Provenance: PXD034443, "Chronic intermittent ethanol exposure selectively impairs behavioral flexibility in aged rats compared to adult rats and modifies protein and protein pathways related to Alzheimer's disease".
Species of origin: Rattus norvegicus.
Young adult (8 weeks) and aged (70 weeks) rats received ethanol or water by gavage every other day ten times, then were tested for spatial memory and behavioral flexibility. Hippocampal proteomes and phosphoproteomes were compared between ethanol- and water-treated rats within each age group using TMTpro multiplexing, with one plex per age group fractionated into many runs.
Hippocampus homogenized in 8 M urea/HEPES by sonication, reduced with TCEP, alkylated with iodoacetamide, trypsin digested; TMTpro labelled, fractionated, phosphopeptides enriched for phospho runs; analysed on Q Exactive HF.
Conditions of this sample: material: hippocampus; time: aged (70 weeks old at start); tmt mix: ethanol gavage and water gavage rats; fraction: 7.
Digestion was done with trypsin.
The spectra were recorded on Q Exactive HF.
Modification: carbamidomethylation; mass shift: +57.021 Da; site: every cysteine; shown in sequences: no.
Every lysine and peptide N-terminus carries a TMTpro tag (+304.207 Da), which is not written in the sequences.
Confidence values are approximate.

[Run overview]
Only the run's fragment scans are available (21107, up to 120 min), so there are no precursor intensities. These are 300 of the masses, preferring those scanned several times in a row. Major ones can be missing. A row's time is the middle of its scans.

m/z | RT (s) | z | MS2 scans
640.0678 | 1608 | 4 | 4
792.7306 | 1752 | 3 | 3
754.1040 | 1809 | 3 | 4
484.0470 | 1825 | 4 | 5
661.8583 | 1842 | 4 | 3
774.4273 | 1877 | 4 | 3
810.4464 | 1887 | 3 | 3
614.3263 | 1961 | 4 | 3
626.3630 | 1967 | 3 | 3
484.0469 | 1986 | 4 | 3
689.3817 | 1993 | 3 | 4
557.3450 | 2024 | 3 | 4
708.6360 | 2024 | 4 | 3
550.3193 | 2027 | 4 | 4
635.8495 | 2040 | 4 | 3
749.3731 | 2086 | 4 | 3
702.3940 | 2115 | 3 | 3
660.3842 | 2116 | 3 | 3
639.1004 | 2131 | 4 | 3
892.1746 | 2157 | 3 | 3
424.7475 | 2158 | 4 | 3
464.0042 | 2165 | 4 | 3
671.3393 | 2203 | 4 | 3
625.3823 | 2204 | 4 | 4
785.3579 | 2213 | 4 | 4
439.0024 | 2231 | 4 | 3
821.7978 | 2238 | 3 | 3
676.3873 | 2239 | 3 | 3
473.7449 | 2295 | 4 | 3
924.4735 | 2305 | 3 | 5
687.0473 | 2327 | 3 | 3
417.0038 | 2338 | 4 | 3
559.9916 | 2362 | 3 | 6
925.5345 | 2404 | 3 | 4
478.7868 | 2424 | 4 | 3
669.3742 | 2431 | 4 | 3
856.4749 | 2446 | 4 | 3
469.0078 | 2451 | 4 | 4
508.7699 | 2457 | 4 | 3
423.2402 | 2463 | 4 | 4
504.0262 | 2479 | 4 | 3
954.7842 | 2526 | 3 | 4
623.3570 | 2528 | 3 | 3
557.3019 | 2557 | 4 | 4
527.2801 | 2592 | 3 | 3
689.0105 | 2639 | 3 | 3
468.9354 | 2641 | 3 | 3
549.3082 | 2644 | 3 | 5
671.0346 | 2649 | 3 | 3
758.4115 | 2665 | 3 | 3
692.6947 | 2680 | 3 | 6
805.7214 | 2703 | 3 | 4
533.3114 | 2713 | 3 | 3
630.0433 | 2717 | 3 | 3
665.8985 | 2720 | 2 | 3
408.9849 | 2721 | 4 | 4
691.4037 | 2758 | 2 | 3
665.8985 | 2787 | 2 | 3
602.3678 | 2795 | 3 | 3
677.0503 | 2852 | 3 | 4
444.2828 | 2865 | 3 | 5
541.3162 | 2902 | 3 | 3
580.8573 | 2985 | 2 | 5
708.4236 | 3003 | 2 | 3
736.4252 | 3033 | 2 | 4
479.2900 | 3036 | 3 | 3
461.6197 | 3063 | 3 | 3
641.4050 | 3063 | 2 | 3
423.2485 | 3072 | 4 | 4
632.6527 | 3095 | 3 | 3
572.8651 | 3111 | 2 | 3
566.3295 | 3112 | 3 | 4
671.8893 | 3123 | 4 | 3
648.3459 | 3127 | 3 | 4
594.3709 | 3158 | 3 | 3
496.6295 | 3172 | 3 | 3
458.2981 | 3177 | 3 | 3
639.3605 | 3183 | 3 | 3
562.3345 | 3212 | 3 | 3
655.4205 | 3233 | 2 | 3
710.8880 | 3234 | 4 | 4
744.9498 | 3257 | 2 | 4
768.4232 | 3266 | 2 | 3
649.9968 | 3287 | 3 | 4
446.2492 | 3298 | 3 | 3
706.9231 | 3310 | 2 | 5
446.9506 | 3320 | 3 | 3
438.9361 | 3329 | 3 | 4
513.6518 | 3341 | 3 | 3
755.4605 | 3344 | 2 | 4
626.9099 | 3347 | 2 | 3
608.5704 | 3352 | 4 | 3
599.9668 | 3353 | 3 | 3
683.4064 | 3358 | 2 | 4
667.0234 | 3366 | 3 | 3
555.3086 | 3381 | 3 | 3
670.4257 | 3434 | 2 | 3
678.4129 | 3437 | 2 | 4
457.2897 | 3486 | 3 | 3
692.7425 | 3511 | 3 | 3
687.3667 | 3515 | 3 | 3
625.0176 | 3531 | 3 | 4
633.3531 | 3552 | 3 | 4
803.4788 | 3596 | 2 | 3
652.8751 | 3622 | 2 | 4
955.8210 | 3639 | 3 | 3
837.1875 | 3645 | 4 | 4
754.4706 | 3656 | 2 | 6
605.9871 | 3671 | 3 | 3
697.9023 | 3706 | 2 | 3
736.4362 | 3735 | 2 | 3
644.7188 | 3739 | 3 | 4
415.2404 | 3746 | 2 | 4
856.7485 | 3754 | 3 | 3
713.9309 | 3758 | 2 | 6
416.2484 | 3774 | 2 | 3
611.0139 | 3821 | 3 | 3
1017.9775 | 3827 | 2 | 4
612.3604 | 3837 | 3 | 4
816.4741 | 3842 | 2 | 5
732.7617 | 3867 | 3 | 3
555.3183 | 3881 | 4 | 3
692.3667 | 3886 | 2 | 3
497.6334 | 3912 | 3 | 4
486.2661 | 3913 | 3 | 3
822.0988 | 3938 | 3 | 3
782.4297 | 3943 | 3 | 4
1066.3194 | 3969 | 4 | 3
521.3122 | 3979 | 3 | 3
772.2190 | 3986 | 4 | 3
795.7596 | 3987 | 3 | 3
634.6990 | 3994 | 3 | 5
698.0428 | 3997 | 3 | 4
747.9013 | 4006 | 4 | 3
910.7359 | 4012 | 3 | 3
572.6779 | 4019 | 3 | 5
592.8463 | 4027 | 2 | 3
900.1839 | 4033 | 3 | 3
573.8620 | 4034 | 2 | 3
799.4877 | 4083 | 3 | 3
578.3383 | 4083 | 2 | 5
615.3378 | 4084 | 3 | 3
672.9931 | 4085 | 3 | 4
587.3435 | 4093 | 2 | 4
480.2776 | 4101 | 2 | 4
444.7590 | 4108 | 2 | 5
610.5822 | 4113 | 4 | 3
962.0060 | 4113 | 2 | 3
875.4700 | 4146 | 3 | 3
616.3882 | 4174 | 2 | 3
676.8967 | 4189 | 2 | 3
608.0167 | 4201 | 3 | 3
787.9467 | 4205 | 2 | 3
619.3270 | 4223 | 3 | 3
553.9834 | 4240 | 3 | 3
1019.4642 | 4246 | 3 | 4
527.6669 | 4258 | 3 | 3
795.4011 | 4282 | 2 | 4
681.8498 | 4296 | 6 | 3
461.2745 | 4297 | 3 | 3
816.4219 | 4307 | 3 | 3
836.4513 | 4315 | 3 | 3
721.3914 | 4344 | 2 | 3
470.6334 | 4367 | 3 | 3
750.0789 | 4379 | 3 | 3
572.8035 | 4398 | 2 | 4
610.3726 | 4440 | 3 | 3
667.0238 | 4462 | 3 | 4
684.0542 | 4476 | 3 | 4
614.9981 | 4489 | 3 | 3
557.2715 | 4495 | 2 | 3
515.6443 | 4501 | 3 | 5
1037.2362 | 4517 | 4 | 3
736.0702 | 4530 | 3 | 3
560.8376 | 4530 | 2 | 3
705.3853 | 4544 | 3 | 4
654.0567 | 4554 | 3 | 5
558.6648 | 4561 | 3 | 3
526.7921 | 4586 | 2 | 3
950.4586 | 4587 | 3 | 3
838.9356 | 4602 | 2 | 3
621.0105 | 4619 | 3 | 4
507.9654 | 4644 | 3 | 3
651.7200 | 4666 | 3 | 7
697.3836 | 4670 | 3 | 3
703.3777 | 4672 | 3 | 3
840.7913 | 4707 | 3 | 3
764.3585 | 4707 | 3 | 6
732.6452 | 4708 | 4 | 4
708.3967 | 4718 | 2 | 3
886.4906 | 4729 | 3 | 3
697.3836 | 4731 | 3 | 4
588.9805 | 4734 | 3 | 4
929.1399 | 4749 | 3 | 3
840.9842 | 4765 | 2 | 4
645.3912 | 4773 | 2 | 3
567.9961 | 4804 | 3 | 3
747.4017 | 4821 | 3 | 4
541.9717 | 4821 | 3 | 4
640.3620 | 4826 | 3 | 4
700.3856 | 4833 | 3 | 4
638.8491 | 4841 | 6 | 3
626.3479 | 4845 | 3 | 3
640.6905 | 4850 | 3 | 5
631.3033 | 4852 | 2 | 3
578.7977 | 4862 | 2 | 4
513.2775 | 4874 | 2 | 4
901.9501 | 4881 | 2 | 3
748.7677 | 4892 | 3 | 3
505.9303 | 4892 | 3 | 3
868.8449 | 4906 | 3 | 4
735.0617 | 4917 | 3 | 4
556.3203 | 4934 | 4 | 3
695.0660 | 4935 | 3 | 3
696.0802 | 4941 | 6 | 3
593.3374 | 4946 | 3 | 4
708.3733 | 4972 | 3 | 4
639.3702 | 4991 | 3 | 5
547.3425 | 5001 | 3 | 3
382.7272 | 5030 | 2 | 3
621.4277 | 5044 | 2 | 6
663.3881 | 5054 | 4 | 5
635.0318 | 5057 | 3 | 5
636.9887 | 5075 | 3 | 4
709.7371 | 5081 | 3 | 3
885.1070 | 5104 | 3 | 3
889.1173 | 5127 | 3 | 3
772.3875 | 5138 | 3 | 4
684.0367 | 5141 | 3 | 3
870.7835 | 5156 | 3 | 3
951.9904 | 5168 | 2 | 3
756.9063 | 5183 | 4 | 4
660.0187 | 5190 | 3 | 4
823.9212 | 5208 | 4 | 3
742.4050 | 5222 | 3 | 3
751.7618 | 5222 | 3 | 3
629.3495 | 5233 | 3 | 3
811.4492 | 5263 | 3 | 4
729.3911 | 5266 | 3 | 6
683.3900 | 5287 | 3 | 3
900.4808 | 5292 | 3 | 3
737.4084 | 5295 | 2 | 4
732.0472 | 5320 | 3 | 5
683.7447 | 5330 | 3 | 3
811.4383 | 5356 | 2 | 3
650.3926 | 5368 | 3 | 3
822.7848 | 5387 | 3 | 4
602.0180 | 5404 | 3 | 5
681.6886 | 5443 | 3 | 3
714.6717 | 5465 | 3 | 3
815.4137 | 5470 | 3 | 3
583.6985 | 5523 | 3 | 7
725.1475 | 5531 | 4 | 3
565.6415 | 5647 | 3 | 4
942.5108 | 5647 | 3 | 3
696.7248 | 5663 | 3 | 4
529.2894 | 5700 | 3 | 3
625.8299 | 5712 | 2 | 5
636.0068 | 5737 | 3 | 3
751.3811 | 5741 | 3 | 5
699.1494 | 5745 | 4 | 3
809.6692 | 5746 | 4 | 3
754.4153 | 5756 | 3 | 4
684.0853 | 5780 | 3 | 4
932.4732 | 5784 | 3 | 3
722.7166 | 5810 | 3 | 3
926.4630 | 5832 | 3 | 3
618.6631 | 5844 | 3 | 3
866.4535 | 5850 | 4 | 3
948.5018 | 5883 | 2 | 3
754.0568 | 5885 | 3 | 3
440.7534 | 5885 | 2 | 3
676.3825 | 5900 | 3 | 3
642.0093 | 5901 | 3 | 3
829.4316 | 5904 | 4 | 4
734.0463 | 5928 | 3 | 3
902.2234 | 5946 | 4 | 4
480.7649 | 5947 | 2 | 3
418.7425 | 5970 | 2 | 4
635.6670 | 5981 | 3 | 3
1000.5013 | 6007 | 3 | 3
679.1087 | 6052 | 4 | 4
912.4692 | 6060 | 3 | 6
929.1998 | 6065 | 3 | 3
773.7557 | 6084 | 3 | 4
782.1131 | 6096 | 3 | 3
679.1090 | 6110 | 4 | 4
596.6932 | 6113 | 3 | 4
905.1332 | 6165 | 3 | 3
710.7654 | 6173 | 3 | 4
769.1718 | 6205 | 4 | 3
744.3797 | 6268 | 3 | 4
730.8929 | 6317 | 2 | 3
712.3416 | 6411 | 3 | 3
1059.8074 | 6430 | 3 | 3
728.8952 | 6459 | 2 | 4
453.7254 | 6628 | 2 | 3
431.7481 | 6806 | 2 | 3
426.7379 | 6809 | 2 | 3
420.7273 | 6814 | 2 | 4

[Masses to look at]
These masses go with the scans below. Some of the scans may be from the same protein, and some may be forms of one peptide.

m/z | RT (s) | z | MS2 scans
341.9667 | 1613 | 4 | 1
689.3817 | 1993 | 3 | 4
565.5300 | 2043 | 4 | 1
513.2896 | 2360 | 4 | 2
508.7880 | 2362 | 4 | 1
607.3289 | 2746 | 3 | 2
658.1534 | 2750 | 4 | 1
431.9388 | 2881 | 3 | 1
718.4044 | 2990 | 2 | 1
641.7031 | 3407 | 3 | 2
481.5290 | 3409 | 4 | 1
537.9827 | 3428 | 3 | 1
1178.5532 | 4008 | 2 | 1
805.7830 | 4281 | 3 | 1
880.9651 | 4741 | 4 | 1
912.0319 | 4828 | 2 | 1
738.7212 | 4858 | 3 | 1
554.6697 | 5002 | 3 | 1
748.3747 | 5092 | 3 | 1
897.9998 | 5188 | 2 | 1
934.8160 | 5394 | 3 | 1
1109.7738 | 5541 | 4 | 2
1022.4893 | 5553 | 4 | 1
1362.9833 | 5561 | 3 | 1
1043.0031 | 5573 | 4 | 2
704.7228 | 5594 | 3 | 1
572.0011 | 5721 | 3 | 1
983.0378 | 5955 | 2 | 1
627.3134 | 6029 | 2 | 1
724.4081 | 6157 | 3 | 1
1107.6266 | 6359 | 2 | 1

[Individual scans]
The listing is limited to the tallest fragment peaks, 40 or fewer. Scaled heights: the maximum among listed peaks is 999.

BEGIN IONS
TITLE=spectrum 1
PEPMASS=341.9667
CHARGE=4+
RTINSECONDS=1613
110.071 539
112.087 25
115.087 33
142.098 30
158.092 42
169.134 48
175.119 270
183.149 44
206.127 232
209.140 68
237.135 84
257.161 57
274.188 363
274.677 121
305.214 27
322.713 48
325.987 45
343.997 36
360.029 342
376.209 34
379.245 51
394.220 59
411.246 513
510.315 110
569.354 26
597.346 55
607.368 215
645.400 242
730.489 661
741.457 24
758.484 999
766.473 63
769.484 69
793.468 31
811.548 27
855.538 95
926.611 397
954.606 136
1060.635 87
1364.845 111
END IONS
Assignment: SRPLPVHVR
Est. probability: 99%
From: Immunoglobulin superfamily member 8 (Igsf8, A0A8I6ANQ3)
Assigned peaks: 175.119 (y1+) | 274.188 (y2+) | 411.246 (y3+) | 206.127 (y3++) | 510.315 (y4+) | 607.368 (y5+) | 274.677 (b2++) | 645.400 (b3+) | 758.484 (b4+) | 855.538 (b5+) | 954.606 (b6+) | 158.092 (y1-NH3+) | 257.161 (y2-NH3+) | 394.220 (y3-NH3+) | 741.457 (b4-NH3+) | 730.489 (a4+) | 926.611 (a6+) | 1364.845 (p+) | 209.140 (int VH-CO) | 237.135 (int VH) | 110.071 (H immonium) | 112.087 (R-NH3 immonium) | 305.214 (tag ion)

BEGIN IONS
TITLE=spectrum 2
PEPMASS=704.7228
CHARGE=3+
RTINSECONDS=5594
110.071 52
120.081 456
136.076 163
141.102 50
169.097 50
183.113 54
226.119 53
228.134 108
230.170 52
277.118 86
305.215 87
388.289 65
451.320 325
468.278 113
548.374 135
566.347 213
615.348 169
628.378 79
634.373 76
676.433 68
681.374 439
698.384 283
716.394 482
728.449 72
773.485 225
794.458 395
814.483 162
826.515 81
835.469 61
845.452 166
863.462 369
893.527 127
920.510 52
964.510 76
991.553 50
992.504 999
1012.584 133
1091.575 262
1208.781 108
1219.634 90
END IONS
Assignment: YFTFEVQVLDDK
Est. probability: 99%
From: Cilia- and flagella-associated protein 20 (Cfap20, Q499T7)
Assigned peaks: 451.320 (y1+) | 566.347 (y2+) | 681.374 (y3+) | 794.458 (y4+) | 893.527 (y5+) | 468.278 (b1+) | 615.348 (b2+) | 716.394 (b3+) | 863.462 (b4+) | 992.504 (b5+) | 1091.575 (b6+) | 1219.634 (b7+) | 698.384 (b3-H2O+) | 845.452 (b4-H2O+) | 835.469 (a4+) | 964.510 (a5+) | 228.134 (int VQ) | 277.118 (int FE) | 120.081 (F immonium) | 136.076 (Y immonium) | 305.215 (tag ion)

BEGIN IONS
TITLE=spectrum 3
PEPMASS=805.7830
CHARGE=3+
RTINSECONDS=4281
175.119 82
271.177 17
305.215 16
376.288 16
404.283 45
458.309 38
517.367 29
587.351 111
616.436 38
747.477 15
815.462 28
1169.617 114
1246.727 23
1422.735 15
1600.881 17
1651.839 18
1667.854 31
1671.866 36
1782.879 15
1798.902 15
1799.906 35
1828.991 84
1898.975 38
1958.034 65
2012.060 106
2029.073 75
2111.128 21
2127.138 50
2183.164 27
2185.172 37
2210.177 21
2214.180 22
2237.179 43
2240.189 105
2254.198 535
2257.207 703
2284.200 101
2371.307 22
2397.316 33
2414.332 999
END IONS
Assignment: VLVMGATNRPQELDEAVLR
Est. probability: 99%
From: Spastin (Spast, B2RYN7)
Assigned peaks: 175.119 (y1+) | 458.309 (y4+) | 587.351 (y5+) | 815.462 (y7+) | 1169.617 (y10+) | 1799.906 (y16+) | 1898.975 (y17+) | 2012.060 (y18+) | 404.283 (b1+) | 517.367 (b2+) | 616.436 (b3+) | 747.477 (b4+) | 1246.727 (b9+) | 1600.881 (b12+) | 1828.991 (b14+) | 1958.034 (b15+) | 2029.073 (b16+) | 271.177 (y2-NH3+) | 1422.735 (y12-NH3+) | 1651.839 (y15-NH3+) | 1782.879 (y16-NH3+) | 2111.128 (b17-NH3+) | 376.288 (a1+) | 305.215 (tag ion)

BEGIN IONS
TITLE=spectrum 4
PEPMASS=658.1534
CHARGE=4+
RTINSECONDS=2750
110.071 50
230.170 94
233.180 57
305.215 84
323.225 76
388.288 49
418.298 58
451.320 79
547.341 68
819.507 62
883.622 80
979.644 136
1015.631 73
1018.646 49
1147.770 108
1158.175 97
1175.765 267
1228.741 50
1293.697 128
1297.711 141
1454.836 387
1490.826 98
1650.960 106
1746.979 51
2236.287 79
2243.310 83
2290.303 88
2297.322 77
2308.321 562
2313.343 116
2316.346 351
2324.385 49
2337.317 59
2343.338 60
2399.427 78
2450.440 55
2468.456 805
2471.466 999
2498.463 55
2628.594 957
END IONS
Assignment: LEKPVPETEDKK
Est. probability: 99%
From: Remodeling and spacing factor 1 (Rsf1, D3ZGQ8)
Assigned peaks: 451.320 (y1+) | 883.622 (y2+) | 1228.741 (y5+) | 1454.836 (y7+) | 1650.960 (y9+) | 418.298 (b1+) | 547.341 (b2+) | 979.644 (b3+) | 1175.765 (b5+) | 1746.979 (b10+) | 1147.770 (a5+) | 305.215 (tag ion)

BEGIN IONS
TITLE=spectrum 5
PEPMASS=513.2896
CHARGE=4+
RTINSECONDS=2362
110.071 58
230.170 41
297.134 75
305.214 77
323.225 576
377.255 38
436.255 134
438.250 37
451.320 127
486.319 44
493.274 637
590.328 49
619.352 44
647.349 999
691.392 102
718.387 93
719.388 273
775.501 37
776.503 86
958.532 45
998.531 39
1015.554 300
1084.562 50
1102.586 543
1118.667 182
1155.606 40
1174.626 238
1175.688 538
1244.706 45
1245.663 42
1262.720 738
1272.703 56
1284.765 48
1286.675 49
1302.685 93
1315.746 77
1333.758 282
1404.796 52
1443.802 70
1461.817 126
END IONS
Assignment: MGPGAASGGERPNLK
Est. probability: 99%
From: Ras-related protein Rab-1B (Rab1b, P10536)
Assigned peaks: 451.320 (y1+) | 775.501 (y4+) | 436.255 (b1+) | 493.274 (b2+) | 590.328 (b3+) | 647.349 (b4+) | 718.387 (b5+) | 1443.802 (y12-NH3+) | 619.352 (a4+) | 305.214 (tag ion)

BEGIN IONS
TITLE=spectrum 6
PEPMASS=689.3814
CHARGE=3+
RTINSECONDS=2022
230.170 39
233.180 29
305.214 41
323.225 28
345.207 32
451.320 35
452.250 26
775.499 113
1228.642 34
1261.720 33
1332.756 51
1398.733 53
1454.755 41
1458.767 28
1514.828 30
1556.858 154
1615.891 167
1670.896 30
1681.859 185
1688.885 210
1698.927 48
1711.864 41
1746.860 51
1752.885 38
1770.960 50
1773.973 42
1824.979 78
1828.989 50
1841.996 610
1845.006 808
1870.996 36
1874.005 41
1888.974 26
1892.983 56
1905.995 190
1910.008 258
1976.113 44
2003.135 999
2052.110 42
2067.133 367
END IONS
Against scan 5, this peptide measures about 15.99 Da heavier. The peaks in common include that scan's y1+ and y4+. Shifted by that mass: that scan's b1+ to 452.250.
Assignment: M[Oxidation]GPGAASGGERPNLK
Est. probability: 90%
From: Ras-related protein Rab-1B (Rab1b, P10536)
Assigned peaks: 451.320 (y1+) | 775.499 (y4+) | 1261.720 (y9+) | 1332.756 (y10+) | 452.250 (b1+) | 305.214 (tag ion)

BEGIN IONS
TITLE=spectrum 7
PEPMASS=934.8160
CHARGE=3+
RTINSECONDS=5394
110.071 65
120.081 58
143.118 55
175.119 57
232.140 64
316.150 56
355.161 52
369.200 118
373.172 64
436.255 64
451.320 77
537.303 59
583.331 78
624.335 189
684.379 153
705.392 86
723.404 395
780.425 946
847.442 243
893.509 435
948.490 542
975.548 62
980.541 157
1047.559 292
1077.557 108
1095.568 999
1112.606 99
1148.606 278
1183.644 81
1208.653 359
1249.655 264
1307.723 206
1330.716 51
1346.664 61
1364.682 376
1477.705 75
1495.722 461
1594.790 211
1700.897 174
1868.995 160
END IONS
Assignment: MTSVGLSDIVMDTTVTYTTIHGR
Est. probability: 99%
From: Heparan sulfate proteoglycan 2 (Hspg2, F1LTJ5)
Assigned peaks: 175.119 (y1+) | 232.140 (y2+) | 369.200 (y3+) | 583.331 (y5+) | 684.379 (y6+) | 847.442 (y7+) | 948.490 (y8+) | 1047.559 (y9+) | 1148.606 (y10+) | 1249.655 (y11+) | 1364.682 (y12+) | 1495.722 (y13+) | 1594.790 (y14+) | 436.255 (b1+) | 537.303 (b2+) | 624.335 (b3+) | 723.404 (b4+) | 780.425 (b5+) | 893.509 (b6+) | 980.541 (b7+) | 1095.568 (b8+) | 1208.653 (b9+) | 1307.723 (b10+) | 1346.664 (y12-H2O+) | 1477.705 (y13-H2O+) | 705.392 (b4-H2O+) | 1077.557 (b8-H2O+) | 316.150 (int LSD) | 373.172 (int GLSD) | 110.071 (H immonium)

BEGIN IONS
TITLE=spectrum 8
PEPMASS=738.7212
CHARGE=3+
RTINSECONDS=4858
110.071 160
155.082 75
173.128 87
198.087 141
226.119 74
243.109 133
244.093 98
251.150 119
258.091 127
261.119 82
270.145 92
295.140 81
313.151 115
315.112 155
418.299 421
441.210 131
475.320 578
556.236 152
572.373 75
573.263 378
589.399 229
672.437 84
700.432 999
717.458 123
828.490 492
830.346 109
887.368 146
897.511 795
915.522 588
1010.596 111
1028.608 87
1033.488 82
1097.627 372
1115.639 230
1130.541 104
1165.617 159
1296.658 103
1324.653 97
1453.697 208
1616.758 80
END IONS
Assignment: IGPQQSISLVGPCPSQQN
Est. probability: 99%
From: RAB2B, member RAS oncogene family (Rab2b, A0A8I6G3N4)
Assigned peaks: 261.119 (y2+) | 573.263 (y5+) | 830.346 (y7+) | 887.368 (y8+) | 418.299 (b1+) | 475.320 (b2+) | 572.373 (b3+) | 700.432 (b4+) | 828.490 (b5+) | 915.522 (b6+) | 1028.608 (b7+) | 1115.639 (b8+) | 243.109 (y2-H2O+) | 244.093 (y2-NH3+) | 556.236 (y5-NH3+) | 897.511 (b6-H2O+) | 1010.596 (b7-H2O+) | 1097.627 (b8-H2O+) | 672.437 (a4+) | 155.082 (int GP) | 226.119 (int PQ) | 258.091 (int PC) | 295.140 (int PSQ-H2O) | 313.151 (int PSQ) | 315.112 (int GPC) | 441.210 (int PQQS)

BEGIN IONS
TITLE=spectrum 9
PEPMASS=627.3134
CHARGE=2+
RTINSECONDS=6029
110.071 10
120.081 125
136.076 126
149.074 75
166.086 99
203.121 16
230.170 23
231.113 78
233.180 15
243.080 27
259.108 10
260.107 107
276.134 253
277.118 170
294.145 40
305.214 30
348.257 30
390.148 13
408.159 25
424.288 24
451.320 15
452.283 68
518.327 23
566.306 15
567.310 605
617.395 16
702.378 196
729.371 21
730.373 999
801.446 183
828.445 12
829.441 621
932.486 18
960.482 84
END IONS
Assignment: FDYVMQF
Est. probability: 99%
From: Glutaminase kidney isoform, mitochondrial (Gls, P13264)
Assigned peaks: 166.086 (y1+) | 294.145 (y2+) | 452.283 (b1+) | 567.310 (b2+) | 730.373 (b3+) | 829.441 (b4+) | 960.482 (b5+) | 276.134 (y2-H2O+) | 277.118 (y2-NH3+) | 408.159 (y3-NH3+) | 424.288 (a1+) | 702.378 (a3+) | 801.446 (a4+) | 932.486 (a5+) | 260.107 (int MQ) | 120.081 (F immonium) | 136.076 (Y immonium) | 305.214 (tag ion)

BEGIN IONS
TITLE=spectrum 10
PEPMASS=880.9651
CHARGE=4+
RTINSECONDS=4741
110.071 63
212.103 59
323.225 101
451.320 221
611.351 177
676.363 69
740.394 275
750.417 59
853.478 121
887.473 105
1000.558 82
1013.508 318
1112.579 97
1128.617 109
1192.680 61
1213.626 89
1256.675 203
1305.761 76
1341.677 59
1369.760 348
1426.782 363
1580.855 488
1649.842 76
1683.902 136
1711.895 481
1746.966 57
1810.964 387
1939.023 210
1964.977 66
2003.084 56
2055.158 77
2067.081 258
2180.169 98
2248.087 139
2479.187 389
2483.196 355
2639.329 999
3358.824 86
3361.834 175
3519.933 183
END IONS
Assignment: GM[Oxidation]QIHIQQIGPGMVQQIQTVCIECK
Est. probability: 99%
From: DnaJ (Hsp40) homolog, subfamily A, member 4 (Dnaja4, Q4QR73)
Assigned peaks: 451.320 (y1+) | 611.351 (y2+) | 740.394 (y3+) | 853.478 (y4+) | 1013.508 (y5+) | 1112.579 (y6+) | 1213.626 (y7+) | 1341.677 (y8+) | 750.417 (b4+) | 887.473 (b5+) | 1000.558 (b6+) | 1128.617 (b7+) | 1256.675 (b8+) | 1369.760 (b9+) | 1426.782 (b10+) | 1580.855 (b12+) | 1711.895 (b13+) | 1810.964 (b14+) | 1939.023 (b15+) | 2067.081 (b16+) | 2180.169 (b17+) | 1192.680 (b8-CH4SO+) | 1305.761 (b9-CH4SO+) | 1746.966 (b14-CH4SO+) | 2003.084 (b16-CH4SO+) | 1683.902 (a13+) | 212.103 (int GPG) | 110.071 (H immonium)

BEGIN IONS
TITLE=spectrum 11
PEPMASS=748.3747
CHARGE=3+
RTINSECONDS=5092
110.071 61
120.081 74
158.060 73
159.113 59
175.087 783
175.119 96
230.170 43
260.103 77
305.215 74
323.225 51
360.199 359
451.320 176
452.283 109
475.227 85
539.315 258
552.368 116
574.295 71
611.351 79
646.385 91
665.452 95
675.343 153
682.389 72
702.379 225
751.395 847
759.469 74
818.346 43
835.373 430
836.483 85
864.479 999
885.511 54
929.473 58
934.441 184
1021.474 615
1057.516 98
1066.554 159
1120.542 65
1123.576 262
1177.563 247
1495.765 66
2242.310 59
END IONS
Assignment: FSPDLW[Oxidation]GVSVCTVDGQR
Est. probability: 90%
From: Glutaminase kidney isoform, mitochondrial (Gls, P13264)
Assigned peaks: 175.119 (y1+) | 360.199 (y3+) | 475.227 (y4+) | 574.295 (y5+) | 675.343 (y6+) | 835.373 (y7+) | 934.441 (y8+) | 1021.474 (y9+) | 1120.542 (y10+) | 1177.563 (y11+) | 452.283 (b1+) | 539.315 (b2+) | 751.395 (b4+) | 864.479 (b5+) | 1066.554 (b6+) | 1123.576 (b7+) | 818.346 (y7-NH3+) | 836.483 (a5+) | 260.103 (int W[Oxidation]G) | 120.081 (F immonium) | 305.215 (tag ion)

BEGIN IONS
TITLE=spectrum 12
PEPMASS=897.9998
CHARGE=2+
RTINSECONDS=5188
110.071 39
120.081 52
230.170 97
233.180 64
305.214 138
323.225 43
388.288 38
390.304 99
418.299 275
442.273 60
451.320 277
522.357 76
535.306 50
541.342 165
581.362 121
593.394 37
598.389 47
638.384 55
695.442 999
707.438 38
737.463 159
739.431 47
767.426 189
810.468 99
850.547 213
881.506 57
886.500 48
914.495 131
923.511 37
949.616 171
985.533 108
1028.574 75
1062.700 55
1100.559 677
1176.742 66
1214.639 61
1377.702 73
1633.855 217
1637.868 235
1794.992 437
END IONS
Assignment: LYGEFADPFK
Est. probability: 99%
From: Nuclear pore complex protein Nup155 (Nup155, P37199)
Assigned peaks: 451.320 (y1+) | 598.389 (y2+) | 695.442 (y3+) | 810.468 (y4+) | 881.506 (y5+) | 1028.574 (y6+) | 1214.639 (y8+) | 1377.702 (y9+) | 418.299 (b1+) | 581.362 (b2+) | 638.384 (b3+) | 767.426 (b4+) | 914.495 (b5+) | 985.533 (b6+) | 1100.559 (b7+) | 390.304 (a1+) | 739.431 (a4+) | 886.500 (a5+) | 1794.992 (p+) | 120.081 (F immonium) | 305.214 (tag ion)
Probably co-isolated: HVPVLVLNISEDFSENAAK, charge 3, m/z 897.50; its peaks: 522.357 (y2+) | 541.342 (b2+) | 593.394 (y3+) | 707.438 (y4+) | 737.463 (b4+) | 850.547 (b5+) | 923.511 (y6+) | 949.616 (b6+) | 1062.700 (b7+) | 1176.742 (b8+)

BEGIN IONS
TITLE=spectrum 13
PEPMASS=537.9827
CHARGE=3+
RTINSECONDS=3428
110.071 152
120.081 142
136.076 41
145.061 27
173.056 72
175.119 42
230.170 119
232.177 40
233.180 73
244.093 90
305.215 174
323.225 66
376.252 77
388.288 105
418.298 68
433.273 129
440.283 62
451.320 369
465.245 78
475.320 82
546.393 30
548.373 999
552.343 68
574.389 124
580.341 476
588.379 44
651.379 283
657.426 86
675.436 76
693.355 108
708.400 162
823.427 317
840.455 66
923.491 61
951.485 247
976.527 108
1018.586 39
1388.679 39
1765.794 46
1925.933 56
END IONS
Assignment: AGFAGDQIPK
Est. probability: 99%
From: Alpha-centractin (Actr1a, P85515)
Assigned peaks: 451.320 (y1+) | 548.373 (y2+) | 376.252 (b1+) | 433.273 (b2+) | 580.341 (b3+) | 651.379 (b4+) | 708.400 (b5+) | 823.427 (b6+) | 951.485 (b7+) | 552.343 (a3+) | 923.491 (a7+) | 145.061 (int GD-CO) | 173.056 (int GD) | 244.093 (int DQ) | 120.081 (F immonium) | 305.215 (tag ion)

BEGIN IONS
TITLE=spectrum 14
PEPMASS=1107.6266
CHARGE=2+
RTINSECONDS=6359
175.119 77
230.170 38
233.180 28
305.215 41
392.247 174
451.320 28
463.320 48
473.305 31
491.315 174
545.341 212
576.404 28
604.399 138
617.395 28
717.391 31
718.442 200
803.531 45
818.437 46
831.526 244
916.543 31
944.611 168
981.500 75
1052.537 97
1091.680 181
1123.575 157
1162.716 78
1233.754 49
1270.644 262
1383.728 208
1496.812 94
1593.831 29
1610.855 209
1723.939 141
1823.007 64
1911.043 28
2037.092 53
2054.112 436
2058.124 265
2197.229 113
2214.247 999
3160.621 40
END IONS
Assignment: SVINLLFAAYTGDVSALR
Est. probability: 99%
From: Glutaminase kidney isoform, mitochondrial (Gls, P13264)
Assigned peaks: 175.119 (y1+) | 545.341 (y5+) | 717.391 (y7+) | 818.437 (y8+) | 981.500 (y9+) | 1052.537 (y10+) | 1123.575 (y11+) | 1270.644 (y12+) | 1383.728 (y13+) | 1496.812 (y14+) | 1610.855 (y15+) | 1723.939 (y16+) | 1823.007 (y17+) | 392.247 (b1+) | 491.315 (b2+) | 604.399 (b3+) | 718.442 (b4+) | 831.526 (b5+) | 944.611 (b6+) | 1091.680 (b7+) | 1162.716 (b8+) | 1233.754 (b9+) | 1593.831 (y15-NH3+) | 473.305 (b2-H2O+) | 463.320 (a2+) | 576.404 (a3+) | 803.531 (a5+) | 2214.247 (p+) | 305.215 (tag ion)

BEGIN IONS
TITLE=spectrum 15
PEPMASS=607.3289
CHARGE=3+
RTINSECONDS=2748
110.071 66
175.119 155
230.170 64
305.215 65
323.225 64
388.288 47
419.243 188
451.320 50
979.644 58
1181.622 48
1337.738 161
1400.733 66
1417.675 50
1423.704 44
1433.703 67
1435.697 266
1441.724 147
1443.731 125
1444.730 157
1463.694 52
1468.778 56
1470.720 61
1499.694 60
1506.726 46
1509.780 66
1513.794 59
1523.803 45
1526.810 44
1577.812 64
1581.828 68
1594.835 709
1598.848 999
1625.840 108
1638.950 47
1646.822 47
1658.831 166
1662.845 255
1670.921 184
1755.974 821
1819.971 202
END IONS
Assignment: LKECM[Oxidation]DMLR
Est. probability: 90%
From: Glutaminase kidney isoform, mitochondrial (Gls, P13264)
Assigned peaks: 175.119 (y1+) | 419.243 (y3+) | 979.644 (b3+) | 1337.738 (b6-CH4SO+) | 1468.778 (b7-CH4SO+) | 1819.971 (p+) | 305.215 (tag ion)

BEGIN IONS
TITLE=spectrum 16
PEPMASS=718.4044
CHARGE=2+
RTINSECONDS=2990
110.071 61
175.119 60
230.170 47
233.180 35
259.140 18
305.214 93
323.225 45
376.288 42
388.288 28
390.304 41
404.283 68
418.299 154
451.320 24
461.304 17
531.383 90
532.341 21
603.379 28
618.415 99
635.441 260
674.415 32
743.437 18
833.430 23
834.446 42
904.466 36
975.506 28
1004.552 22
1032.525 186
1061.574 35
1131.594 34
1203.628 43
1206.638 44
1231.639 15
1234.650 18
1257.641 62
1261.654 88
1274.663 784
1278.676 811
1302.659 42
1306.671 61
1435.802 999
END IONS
Assignment: VGAAACLGGVTR
Est. probability: 90%
From: H(+)/Cl(-) exchange transporter 3 (Clcn3, P51792) (or a close relative)
Assigned peaks: 175.119 (y1+) | 833.430 (y8+) | 904.466 (y9+) | 975.506 (y10+) | 1032.525 (y11+) | 404.283 (b1+) | 461.304 (b2+) | 532.341 (b3+) | 603.379 (b4+) | 674.415 (b5+) | 834.446 (b6+) | 1004.552 (b8+) | 1061.574 (b9+) | 259.140 (y2-NH3+) | 376.288 (a1+) | 1435.802 (p+) | 305.214 (tag ion)

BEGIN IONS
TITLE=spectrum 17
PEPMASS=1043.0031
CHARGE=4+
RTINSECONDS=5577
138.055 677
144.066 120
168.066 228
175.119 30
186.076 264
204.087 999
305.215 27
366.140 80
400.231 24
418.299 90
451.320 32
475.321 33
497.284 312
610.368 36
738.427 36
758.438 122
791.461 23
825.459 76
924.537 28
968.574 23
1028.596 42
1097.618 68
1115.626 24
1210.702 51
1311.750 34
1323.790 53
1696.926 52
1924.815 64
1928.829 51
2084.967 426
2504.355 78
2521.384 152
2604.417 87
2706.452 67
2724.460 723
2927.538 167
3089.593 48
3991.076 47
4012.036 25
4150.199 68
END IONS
Assignment: IGPGEPLELLCN[Glycan:HexNAc5Hex3Fuc1]VSGALPPAGR
Est. probability: 90%
From: Immunoglobulin superfamily member 8 (Igsf8, A0A8I6ANQ3)
Assigned peaks: 175.119 (y1+) | 400.231 (y4+) | 497.284 (y5+) | 610.368 (y6+) | 738.427 (y8+) | 825.459 (y9+) | 418.299 (b1+) | 475.321 (b2+) | 758.438 (b5+) | 968.574 (b7+) | 1097.618 (b8+) | 1210.702 (b9+) | 1323.790 (b10+) | 1696.926 (b13+) | 138.055 (HexNAc fragment) | 144.066 (HexNAc fragment) | 168.066 (HexNAc-2H2O) | 186.076 (HexNAc-H2O) | 204.087 (HexNAc) | 366.140 (HexHexNAc) | 2521.384 (Y0+) | 2724.460 (Y1+) | 2927.538 (Y2+) | 3089.593 (Y3+) | 305.215 (tag ion)

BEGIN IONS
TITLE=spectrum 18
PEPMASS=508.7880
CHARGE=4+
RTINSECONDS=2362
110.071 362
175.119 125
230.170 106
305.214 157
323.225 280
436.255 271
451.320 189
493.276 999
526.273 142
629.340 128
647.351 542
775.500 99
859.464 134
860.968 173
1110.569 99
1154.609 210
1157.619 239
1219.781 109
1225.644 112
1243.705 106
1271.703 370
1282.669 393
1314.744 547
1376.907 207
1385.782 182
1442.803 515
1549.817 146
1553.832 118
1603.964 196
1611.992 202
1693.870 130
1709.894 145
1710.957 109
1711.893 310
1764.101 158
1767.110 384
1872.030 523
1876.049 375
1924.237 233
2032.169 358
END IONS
Assignment: MGPGAAS[Dehydrated]GGERPNLK
Est. probability: 45%
Runners-up: MGPGAASGGE[Dehydrated]RPNLK, probability 40%; anything else, probability 15%
From: Ras-related protein Rab-1B (Rab1b, P10536)
Assigned peaks (best match): 451.320 (y1+) | 775.500 (y4+) | 1243.705 (y9+) | 1314.744 (y10+) | 1385.782 (y11+) | 1442.803 (y12+) | 436.255 (b1+) | 493.276 (b2+) | 647.351 (b4+) | 629.340 (b4-H2O+) | 305.214 (tag ion)

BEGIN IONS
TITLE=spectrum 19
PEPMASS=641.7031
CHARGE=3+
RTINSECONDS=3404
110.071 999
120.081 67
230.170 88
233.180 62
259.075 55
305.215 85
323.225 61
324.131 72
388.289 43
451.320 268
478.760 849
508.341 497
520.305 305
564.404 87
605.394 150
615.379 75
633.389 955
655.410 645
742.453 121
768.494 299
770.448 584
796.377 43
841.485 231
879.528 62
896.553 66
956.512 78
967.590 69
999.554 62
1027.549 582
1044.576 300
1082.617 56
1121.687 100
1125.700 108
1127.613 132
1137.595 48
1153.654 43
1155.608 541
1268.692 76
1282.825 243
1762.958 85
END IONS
Assignment: GGTLHADAQLFGK
Est. probability: 99%
From: Calcium dependent secretion activator 2 (Cadps2, A0A8I6AHC2)
Assigned peaks: 451.320 (y1+) | 508.341 (y2+) | 655.410 (y3+) | 768.494 (y4+) | 896.553 (y5+) | 967.590 (y6+) | 1082.617 (y7+) | 1153.654 (y8+) | 520.305 (b3+) | 633.389 (b4+) | 770.448 (b5+) | 841.485 (b6+) | 956.512 (b7+) | 478.760 (b7++) | 1027.549 (b8+) | 1155.608 (b9+) | 1268.692 (b10+) | 879.528 (y5-NH3+) | 615.379 (b4-H2O+) | 1137.595 (b9-H2O+) | 605.394 (a4+) | 742.453 (a5+) | 999.554 (a8+) | 1127.613 (a9+) | 324.131 (int HAD) | 110.071 (H immonium) | 120.081 (F immonium) | 305.215 (tag ion)

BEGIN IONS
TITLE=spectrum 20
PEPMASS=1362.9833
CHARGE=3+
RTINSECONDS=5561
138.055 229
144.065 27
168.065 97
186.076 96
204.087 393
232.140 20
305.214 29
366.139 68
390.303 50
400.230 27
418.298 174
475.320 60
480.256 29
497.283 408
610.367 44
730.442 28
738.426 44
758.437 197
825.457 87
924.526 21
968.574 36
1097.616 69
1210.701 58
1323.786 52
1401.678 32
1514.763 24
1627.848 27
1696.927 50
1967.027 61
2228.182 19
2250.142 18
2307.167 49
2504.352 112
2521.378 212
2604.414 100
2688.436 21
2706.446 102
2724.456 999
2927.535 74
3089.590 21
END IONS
Assignment: IGPGEPLELLCN[Glycan:HexNAc3Hex5Fuc1]VSGALPPAGR
Est. probability: 90%
From: Immunoglobulin superfamily member 8 (Igsf8, A0A8I6ANQ3)
Assigned peaks: 232.140 (y2+) | 400.230 (y4+) | 497.283 (y5+) | 610.367 (y6+) | 738.426 (y8+) | 825.457 (y9+) | 924.526 (y10+) | 418.298 (b1+) | 475.320 (b2+) | 758.437 (b5+) | 968.574 (b7+) | 1097.616 (b8+) | 1210.701 (b9+) | 1323.786 (b10+) | 1696.927 (b13+) | 480.256 (y5-NH3+) | 390.303 (a1+) | 730.442 (a5+) | 138.055 (HexNAc fragment) | 144.065 (HexNAc fragment) | 168.065 (HexNAc-2H2O) | 186.076 (HexNAc-H2O) | 204.087 (HexNAc) | 366.139 (HexHexNAc) | 2521.378 (Y0+) | 2724.456 (Y1+) | 2927.535 (Y2+) | 3089.590 (Y3+) | 305.214 (tag ion)

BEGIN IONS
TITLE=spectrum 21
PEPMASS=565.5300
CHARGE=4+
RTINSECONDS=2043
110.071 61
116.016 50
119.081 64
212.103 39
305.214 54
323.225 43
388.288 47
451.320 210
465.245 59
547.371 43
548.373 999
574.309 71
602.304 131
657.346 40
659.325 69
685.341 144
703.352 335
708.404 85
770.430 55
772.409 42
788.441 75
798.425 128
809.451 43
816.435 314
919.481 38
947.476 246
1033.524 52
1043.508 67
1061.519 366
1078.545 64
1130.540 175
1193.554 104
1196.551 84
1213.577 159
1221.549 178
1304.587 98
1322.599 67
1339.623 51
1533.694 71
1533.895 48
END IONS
Assignment: CHTIMNCTQTCPK
Est. probability: 99%
From: Succinate dehydrogenase [ubiquinone] iron-sulfur subunit, mitochondrial (Sdhb, P21913)
Assigned peaks: 451.320 (y1+) | 548.373 (y2+) | 708.404 (y3+) | 809.451 (y4+) | 465.245 (b1+) | 602.304 (b2+) | 703.352 (b3+) | 816.435 (b4+) | 947.476 (b5+) | 1061.519 (b6+) | 1221.549 (b7+) | 1322.599 (b8+) | 685.341 (b3-H2O+) | 798.425 (b4-H2O+) | 1043.508 (b6-H2O+) | 1304.587 (b8-H2O+) | 1533.694 (b10-H2O+) | 574.309 (a2+) | 788.441 (a4+) | 919.481 (a5+) | 1033.524 (a6+) | 1193.554 (a7+) | 110.071 (H immonium) | 305.214 (tag ion)

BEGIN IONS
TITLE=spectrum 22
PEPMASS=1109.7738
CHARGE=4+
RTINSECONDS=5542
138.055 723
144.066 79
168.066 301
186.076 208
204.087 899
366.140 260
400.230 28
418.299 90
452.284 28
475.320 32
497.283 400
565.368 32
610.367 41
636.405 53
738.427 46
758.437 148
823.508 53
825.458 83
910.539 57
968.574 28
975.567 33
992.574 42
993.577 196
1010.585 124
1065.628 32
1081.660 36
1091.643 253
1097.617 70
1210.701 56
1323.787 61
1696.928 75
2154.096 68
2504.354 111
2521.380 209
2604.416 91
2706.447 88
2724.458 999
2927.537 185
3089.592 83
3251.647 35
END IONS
Assignment: IGPGEPLELLCNVSGALPPAGR with an N-glycan of about 1915 Da, composition not settled
Est. probability: 90%
From: Immunoglobulin superfamily member 8 (Igsf8, A0A8I6ANQ3)
Assigned peaks: 400.230 (y4+) | 497.283 (y5+) | 610.367 (y6+) | 738.427 (y8+) | 825.458 (y9+) | 418.299 (b1+) | 475.320 (b2+) | 758.437 (b5+) | 968.574 (b7+) | 1097.617 (b8+) | 1210.701 (b9+) | 1323.787 (b10+) | 1696.928 (b13+) | 138.055 (HexNAc fragment) | 144.066 (HexNAc fragment) | 168.066 (HexNAc-2H2O) | 186.076 (HexNAc-H2O) | 204.087 (HexNAc) | 366.140 (HexHexNAc) | 2521.380 (Y0+) | 2724.458 (Y1+) | 2927.537 (Y2+) | 3089.592 (Y3+) | 3251.647 (Y4+)

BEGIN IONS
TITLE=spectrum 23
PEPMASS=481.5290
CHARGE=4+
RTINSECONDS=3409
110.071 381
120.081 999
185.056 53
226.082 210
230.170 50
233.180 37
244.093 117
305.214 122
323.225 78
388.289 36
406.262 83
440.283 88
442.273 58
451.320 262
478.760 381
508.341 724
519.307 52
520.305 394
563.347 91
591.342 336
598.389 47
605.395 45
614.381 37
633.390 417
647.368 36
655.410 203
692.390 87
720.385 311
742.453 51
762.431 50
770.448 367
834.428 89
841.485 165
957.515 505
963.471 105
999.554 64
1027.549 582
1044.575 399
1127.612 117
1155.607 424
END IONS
The same neutral mass as scan 19, at another charge and at about the same time. Shared peaks include scan 19's b5+, b6+, b7++, b8+, b9+, y1+, y2+ and y3+.
Assignment: GGTLHADAQLFGK
Est. probability: 99%
From: Calcium dependent secretion activator 2 (Cadps2, A0A8I6AHC2)
Assigned peaks: 451.320 (y1+) | 508.341 (y2+) | 655.410 (y3+) | 520.305 (b3+) | 633.390 (b4+) | 770.448 (b5+) | 841.485 (b6+) | 478.760 (b7++) | 1027.549 (b8+) | 1155.607 (b9+) | 605.395 (a4+) | 742.453 (a5+) | 999.554 (a8+) | 1127.612 (a9+) | 110.071 (H immonium) | 120.081 (F immonium) | 305.214 (tag ion)

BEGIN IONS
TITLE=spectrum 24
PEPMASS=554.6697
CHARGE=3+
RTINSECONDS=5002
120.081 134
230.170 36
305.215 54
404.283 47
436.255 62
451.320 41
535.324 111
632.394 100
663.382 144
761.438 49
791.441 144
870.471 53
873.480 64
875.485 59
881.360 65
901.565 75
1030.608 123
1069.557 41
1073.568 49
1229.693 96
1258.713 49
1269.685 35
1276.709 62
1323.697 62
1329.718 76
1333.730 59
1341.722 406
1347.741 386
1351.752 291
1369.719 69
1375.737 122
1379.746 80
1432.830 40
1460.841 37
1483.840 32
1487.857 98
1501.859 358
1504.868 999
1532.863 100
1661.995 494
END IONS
Assignment: no peptide assigned

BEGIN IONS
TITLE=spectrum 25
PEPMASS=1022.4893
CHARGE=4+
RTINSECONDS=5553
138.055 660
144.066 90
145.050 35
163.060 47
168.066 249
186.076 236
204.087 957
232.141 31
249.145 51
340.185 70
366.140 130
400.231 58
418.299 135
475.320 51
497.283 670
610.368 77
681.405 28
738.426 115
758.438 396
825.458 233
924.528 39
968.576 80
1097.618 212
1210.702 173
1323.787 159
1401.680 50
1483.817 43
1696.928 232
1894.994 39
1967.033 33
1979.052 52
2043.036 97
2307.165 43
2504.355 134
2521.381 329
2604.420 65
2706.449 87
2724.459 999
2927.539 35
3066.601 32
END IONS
Assignment: IGPGEPLELLCN[Glycan:HexNAc3Hex5Fuc1]VSGALPPAGR
Est. probability: 90%
From: Immunoglobulin superfamily member 8 (Igsf8, A0A8I6ANQ3)
Assigned peaks: 232.141 (y2+) | 400.231 (y4+) | 497.283 (y5+) | 249.145 (y5++) | 610.368 (y6+) | 681.405 (y7+) | 738.426 (y8+) | 825.458 (y9+) | 924.528 (y10+) | 418.299 (b1+) | 475.320 (b2+) | 758.438 (b5+) | 968.576 (b7+) | 1097.618 (b8+) | 1210.702 (b9+) | 1323.787 (b10+) | 1483.817 (b11+) | 1696.928 (b13+) | 1894.994 (b16-NH3+) | 138.055 (HexNAc fragment) | 144.066 (HexNAc fragment) | 168.066 (HexNAc-2H2O) | 186.076 (HexNAc-H2O) | 204.087 (HexNAc) | 366.140 (HexHexNAc) | 2521.381 (Y0+) | 2724.459 (Y1+) | 2927.539 (Y2+) | 340.185 (int EPL)

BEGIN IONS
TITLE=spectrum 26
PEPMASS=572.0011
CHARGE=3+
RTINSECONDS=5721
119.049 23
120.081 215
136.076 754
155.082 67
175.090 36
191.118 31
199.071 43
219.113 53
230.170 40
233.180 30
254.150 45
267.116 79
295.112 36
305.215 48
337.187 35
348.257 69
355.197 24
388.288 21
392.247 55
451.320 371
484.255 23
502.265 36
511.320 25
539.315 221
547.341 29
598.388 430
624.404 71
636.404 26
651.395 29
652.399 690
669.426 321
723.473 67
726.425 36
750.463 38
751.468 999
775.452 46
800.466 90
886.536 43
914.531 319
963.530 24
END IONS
Assignment: SFLVYMAFK
Est. probability: 99%
From: Dihydropyrimidinase-related protein 2 (Dpysl2, P47942)
Assigned peaks: 451.320 (y1+) | 598.388 (y2+) | 669.426 (y3+) | 800.466 (y4+) | 963.530 (y5+) | 392.247 (b1+) | 539.315 (b2+) | 652.399 (b3+) | 751.468 (b4+) | 914.531 (b5+) | 511.320 (a2+) | 624.404 (a3+) | 723.473 (a4+) | 886.536 (a5+) | 191.118 (int AF-CO) | 219.113 (int AF) | 267.116 (int YM-CO) | 295.112 (int YM) | 120.081 (F immonium) | 136.076 (Y immonium) | 305.215 (tag ion)

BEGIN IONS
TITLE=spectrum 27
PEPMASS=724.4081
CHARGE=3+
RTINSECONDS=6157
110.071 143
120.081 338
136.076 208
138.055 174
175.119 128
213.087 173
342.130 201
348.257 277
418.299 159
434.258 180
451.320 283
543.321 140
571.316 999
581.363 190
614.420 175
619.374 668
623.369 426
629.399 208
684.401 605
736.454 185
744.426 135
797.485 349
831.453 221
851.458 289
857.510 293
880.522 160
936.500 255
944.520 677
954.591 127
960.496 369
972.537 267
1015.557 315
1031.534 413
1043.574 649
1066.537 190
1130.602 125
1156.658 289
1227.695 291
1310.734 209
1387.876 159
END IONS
Assignment: EHLLM[Oxidation]ALADLDELLVR
Est. probability: 99%
From: Heparan sulfate proteoglycan 2 (Hspg2, F1LTJ5)
Assigned peaks: 175.119 (y1+) | 629.399 (y5+) | 744.426 (y6+) | 857.510 (y7+) | 972.537 (y8+) | 1043.574 (y9+) | 1156.658 (y10+) | 1227.695 (y11+) | 434.258 (b1+) | 571.316 (b2+) | 684.401 (b3+) | 797.485 (b4+) | 944.520 (b5+) | 1015.557 (b6+) | 1310.734 (y12-CH4SO+) | 880.522 (b5-CH4SO+) | 543.321 (a2+) | 110.071 (H immonium)

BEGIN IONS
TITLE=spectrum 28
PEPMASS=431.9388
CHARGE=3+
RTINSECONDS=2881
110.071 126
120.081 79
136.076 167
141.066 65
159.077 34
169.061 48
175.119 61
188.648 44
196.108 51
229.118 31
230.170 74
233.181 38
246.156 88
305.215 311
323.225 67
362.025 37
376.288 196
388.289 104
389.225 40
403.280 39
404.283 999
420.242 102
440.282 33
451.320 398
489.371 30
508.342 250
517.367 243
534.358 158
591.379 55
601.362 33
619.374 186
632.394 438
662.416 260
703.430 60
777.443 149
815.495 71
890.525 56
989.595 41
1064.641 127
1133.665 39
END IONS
Assignment: VIDAT[Dehydrated]GK
Est. probability: 90%
From: Dihydropyrimidinase-related protein 5 (Dpysl5, Q9JHU0)
Assigned peaks: 451.320 (y1+) | 508.342 (y2+) | 591.379 (y3+) | 662.416 (y4+) | 777.443 (y5+) | 389.225 (y5++) | 890.525 (y6+) | 404.283 (b1+) | 517.367 (b2+) | 632.394 (b3+) | 703.430 (b4+) | 376.288 (a1+) | 489.371 (a2+) | 141.066 (int T[Dehydrated]G) | 229.118 (int ID) | 305.215 (tag ion)

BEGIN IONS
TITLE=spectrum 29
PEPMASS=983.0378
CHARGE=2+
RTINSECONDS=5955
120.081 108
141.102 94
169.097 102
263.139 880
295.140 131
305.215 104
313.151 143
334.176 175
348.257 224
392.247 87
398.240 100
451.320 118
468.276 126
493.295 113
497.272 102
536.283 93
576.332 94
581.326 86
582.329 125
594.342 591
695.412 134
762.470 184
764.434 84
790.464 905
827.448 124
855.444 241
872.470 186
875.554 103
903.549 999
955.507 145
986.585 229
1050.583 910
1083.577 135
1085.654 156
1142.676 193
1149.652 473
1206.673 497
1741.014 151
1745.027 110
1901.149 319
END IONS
Assignment: STTPVIM[Oxidation]VGPGTGIAPF
Est. probability: 99%
From: NADPH--cytochrome P450 reductase (Por, P00388)
Assigned peaks: 263.139 (y2+) | 334.176 (y3+) | 392.247 (b1+) | 493.295 (b2+) | 594.342 (b3+) | 790.464 (b5+) | 903.549 (b6+) | 1050.583 (b7+) | 1149.652 (b8+) | 1206.673 (b9+) | 576.332 (b3-H2O+) | 986.585 (b7-CH4SO+) | 1085.654 (b8-CH4SO+) | 1142.676 (b9-CH4SO+) | 762.470 (a5+) | 875.554 (a6+) | 141.102 (int AP-CO) | 169.097 (int AP) | 313.151 (int GPGT) | 497.272 (int PGTGIA) | 120.081 (F immonium) | 305.215 (tag ion)

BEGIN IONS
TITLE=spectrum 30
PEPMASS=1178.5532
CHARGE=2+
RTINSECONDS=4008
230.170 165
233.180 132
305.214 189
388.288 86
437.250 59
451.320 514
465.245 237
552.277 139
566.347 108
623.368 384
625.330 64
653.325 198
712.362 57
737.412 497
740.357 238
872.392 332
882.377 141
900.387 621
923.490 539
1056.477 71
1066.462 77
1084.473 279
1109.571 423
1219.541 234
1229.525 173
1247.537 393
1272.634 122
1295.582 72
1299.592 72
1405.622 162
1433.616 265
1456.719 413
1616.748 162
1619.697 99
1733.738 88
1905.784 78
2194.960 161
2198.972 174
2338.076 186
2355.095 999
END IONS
Assignment: CSTSCPSYWWNGDK
Est. probability: 99%
From: Succinate dehydrogenase [ubiquinone] iron-sulfur subunit, mitochondrial (Sdhb, P21913)
Assigned peaks: 451.320 (y1+) | 566.347 (y2+) | 623.368 (y3+) | 737.412 (y4+) | 923.490 (y5+) | 1109.571 (y6+) | 1272.634 (y7+) | 1456.719 (y9+) | 1616.748 (y10+) | 465.245 (b1+) | 552.277 (b2+) | 653.325 (b3+) | 740.357 (b4+) | 900.387 (b5+) | 1084.473 (b7+) | 1247.537 (b8+) | 1433.616 (b9+) | 1619.697 (b10+) | 1733.738 (b11+) | 1905.784 (b13+) | 882.377 (b5-H2O+) | 1066.462 (b7-H2O+) | 1229.525 (b8-H2O+) | 437.250 (a1+) | 625.330 (a3+) | 712.362 (a4+) | 872.392 (a5+) | 1056.477 (a7+) | 1219.541 (a8+) | 1405.622 (a9+) | 305.214 (tag ion)

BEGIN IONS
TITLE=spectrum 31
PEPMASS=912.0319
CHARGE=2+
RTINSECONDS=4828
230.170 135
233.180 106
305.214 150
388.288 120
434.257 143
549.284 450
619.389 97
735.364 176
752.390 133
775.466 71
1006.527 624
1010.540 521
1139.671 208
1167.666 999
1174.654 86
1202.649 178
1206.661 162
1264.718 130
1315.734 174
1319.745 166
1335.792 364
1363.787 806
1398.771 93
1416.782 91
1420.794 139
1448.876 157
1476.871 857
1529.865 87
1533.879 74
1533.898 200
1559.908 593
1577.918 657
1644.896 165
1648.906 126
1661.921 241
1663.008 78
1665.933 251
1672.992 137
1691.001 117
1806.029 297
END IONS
Assignment: EDWKPVLTIN
Est. probability: 99%
From: Charged multivesicular body protein 2A (Ube2m, A0A8I5ZYZ8)
Assigned peaks: 434.257 (b1+) | 549.284 (b2+) | 735.364 (b3+) | 1167.666 (b4+) | 1264.718 (b5+) | 1363.787 (b6+) | 1476.871 (b7+) | 1577.918 (b8+) | 1691.001 (b9+) | 1559.908 (b8-H2O+) | 1672.992 (b9-H2O+) | 1139.671 (a4+) | 1335.792 (a6+) | 1448.876 (a7+) | 1663.008 (a9+) | 619.389 (int WK) | 305.214 (tag ion)

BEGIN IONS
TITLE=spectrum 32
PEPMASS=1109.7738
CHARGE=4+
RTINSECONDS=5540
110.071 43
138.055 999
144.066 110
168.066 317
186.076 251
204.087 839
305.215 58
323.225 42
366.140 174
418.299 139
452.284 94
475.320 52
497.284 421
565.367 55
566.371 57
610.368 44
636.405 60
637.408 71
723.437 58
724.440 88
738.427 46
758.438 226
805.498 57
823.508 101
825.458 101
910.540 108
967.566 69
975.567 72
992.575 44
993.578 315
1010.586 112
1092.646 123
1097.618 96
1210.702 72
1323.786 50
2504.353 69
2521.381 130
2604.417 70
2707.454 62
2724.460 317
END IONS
Assignment: IGPGEPLELLCNVSGALPPAGR plus an N-glycan near 1915 Da; its composition is open
Est. probability: 90%
From: Immunoglobulin superfamily member 8 (Igsf8, A0A8I6ANQ3)
Assigned peaks: 497.284 (y5+) | 610.368 (y6+) | 738.427 (y8+) | 825.458 (y9+) | 418.299 (b1+) | 475.320 (b2+) | 758.438 (b5+) | 1097.618 (b8+) | 1210.702 (b9+) | 1323.786 (b10+) | 138.055 (HexNAc fragment) | 144.066 (HexNAc fragment) | 168.066 (HexNAc-2H2O) | 186.076 (HexNAc-H2O) | 204.087 (HexNAc) | 366.140 (HexHexNAc) | 2521.381 (Y0+) | 2724.460 (Y1+) | 305.215 (tag ion)

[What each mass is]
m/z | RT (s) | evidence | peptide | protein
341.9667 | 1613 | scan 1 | SRPLPVHVR | Igsf8
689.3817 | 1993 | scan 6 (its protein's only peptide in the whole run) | M[Oxidation]GPGAASGGERPNLK | Rab1b (rests on one peptide)
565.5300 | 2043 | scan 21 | CHTIMNCTQTCPK | Sdhb
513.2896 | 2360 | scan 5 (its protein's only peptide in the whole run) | MGPGAASGGERPNLK | Rab1b (rests on one peptide)
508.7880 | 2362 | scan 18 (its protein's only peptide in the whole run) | MGPGAAS[Dehydrated]GGERPNLK (site uncertain) | Rab1b (rests on one peptide)
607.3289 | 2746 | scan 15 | LKECM[Oxidation]DMLR | Gls
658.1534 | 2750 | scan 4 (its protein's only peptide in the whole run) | LEKPVPETEDKK | Rsf1 (rests on one peptide)
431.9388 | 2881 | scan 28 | VIDAT[Dehydrated]GK | Dpysl5
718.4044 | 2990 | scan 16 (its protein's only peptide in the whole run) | VGAAACLGGVTR | Clcn3 (or a close relative) (rests on one peptide)
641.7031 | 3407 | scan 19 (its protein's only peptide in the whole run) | GGTLHADAQLFGK | Cadps2 (rests on one peptide)
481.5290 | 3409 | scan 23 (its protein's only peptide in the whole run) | GGTLHADAQLFGK | Cadps2 (rests on one peptide)
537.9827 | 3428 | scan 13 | AGFAGDQIPK | Actr1a
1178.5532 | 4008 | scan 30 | CSTSCPSYWWNGDK | Sdhb
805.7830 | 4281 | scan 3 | VLVMGATNRPQELDEAVLR | Spast
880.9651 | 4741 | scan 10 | GM[Oxidation]QIHIQQIGPGMVQQIQTVCIECK | Dnaja4
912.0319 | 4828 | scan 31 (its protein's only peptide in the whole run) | EDWKPVLTIN | Ube2m (rests on one peptide)
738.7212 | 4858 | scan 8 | IGPQQSISLVGPCPSQQN | Rab2b
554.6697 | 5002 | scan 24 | unlabelled | -
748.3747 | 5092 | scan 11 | FSPDLW[Oxidation]GVSVCTVDGQR | Gls
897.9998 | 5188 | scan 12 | LYGEFADPFK | Nup155
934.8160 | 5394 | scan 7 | MTSVGLSDIVMDTTVTYTTIHGR | Hspg2
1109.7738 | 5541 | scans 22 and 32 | IGPGEPLELLCNVSGALPPAGR, glycosylated (about 1915 Da of glycan, composition uncertain) | Igsf8
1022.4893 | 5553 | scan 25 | IGPGEPLELLCN[Glycan:HexNAc3Hex5Fuc1]VSGALPPAGR | Igsf8
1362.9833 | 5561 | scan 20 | IGPGEPLELLCN[Glycan:HexNAc3Hex5Fuc1]VSGALPPAGR | Igsf8
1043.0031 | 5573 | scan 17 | IGPGEPLELLCN[Glycan:HexNAc5Hex3Fuc1]VSGALPPAGR | Igsf8
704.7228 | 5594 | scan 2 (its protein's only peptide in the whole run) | YFTFEVQVLDDK | Cfap20 (rests on one peptide)
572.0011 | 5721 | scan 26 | SFLVYMAFK | Dpysl2
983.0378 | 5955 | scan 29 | STTPVIM[Oxidation]VGPGTGIAPF | Por
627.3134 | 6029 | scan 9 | FDYVMQF | Gls
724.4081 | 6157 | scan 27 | EHLLM[Oxidation]ALADLDELLVR | Hspg2
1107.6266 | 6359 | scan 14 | SVINLLFAAYTGDVSALR | Gls

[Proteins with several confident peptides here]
- Scans 1, 17, 20, 22, 25 and 32: 2 peptides of Immunoglobulin superfamily member 8 (Igsf8, A0A8I6ANQ3). These scans cover residues 364-385 and 475-483 of its 661 residues.
- Scans 7 and 27: 2 peptides of Heparan sulfate proteoglycan 2 (Hspg2, F1LTJ5). These scans cover residues 718-740 and 1495-1510 of its 4408 residues.
- Scans 9, 11, 14 and 15: 4 peptides of Glutaminase kidney isoform, mitochondrial (Gls, P13264). These scans cover residues 180-188, 261-277, 360-366 and 558-575 of its 674 residues.
- Scans 21 and 30: 2 peptides of Succinate dehydrogenase [ubiquinone] iron-sulfur subunit, mitochondrial (Sdhb, P21913). These scans cover residues 194-207 and 245-257 of its 282 residues.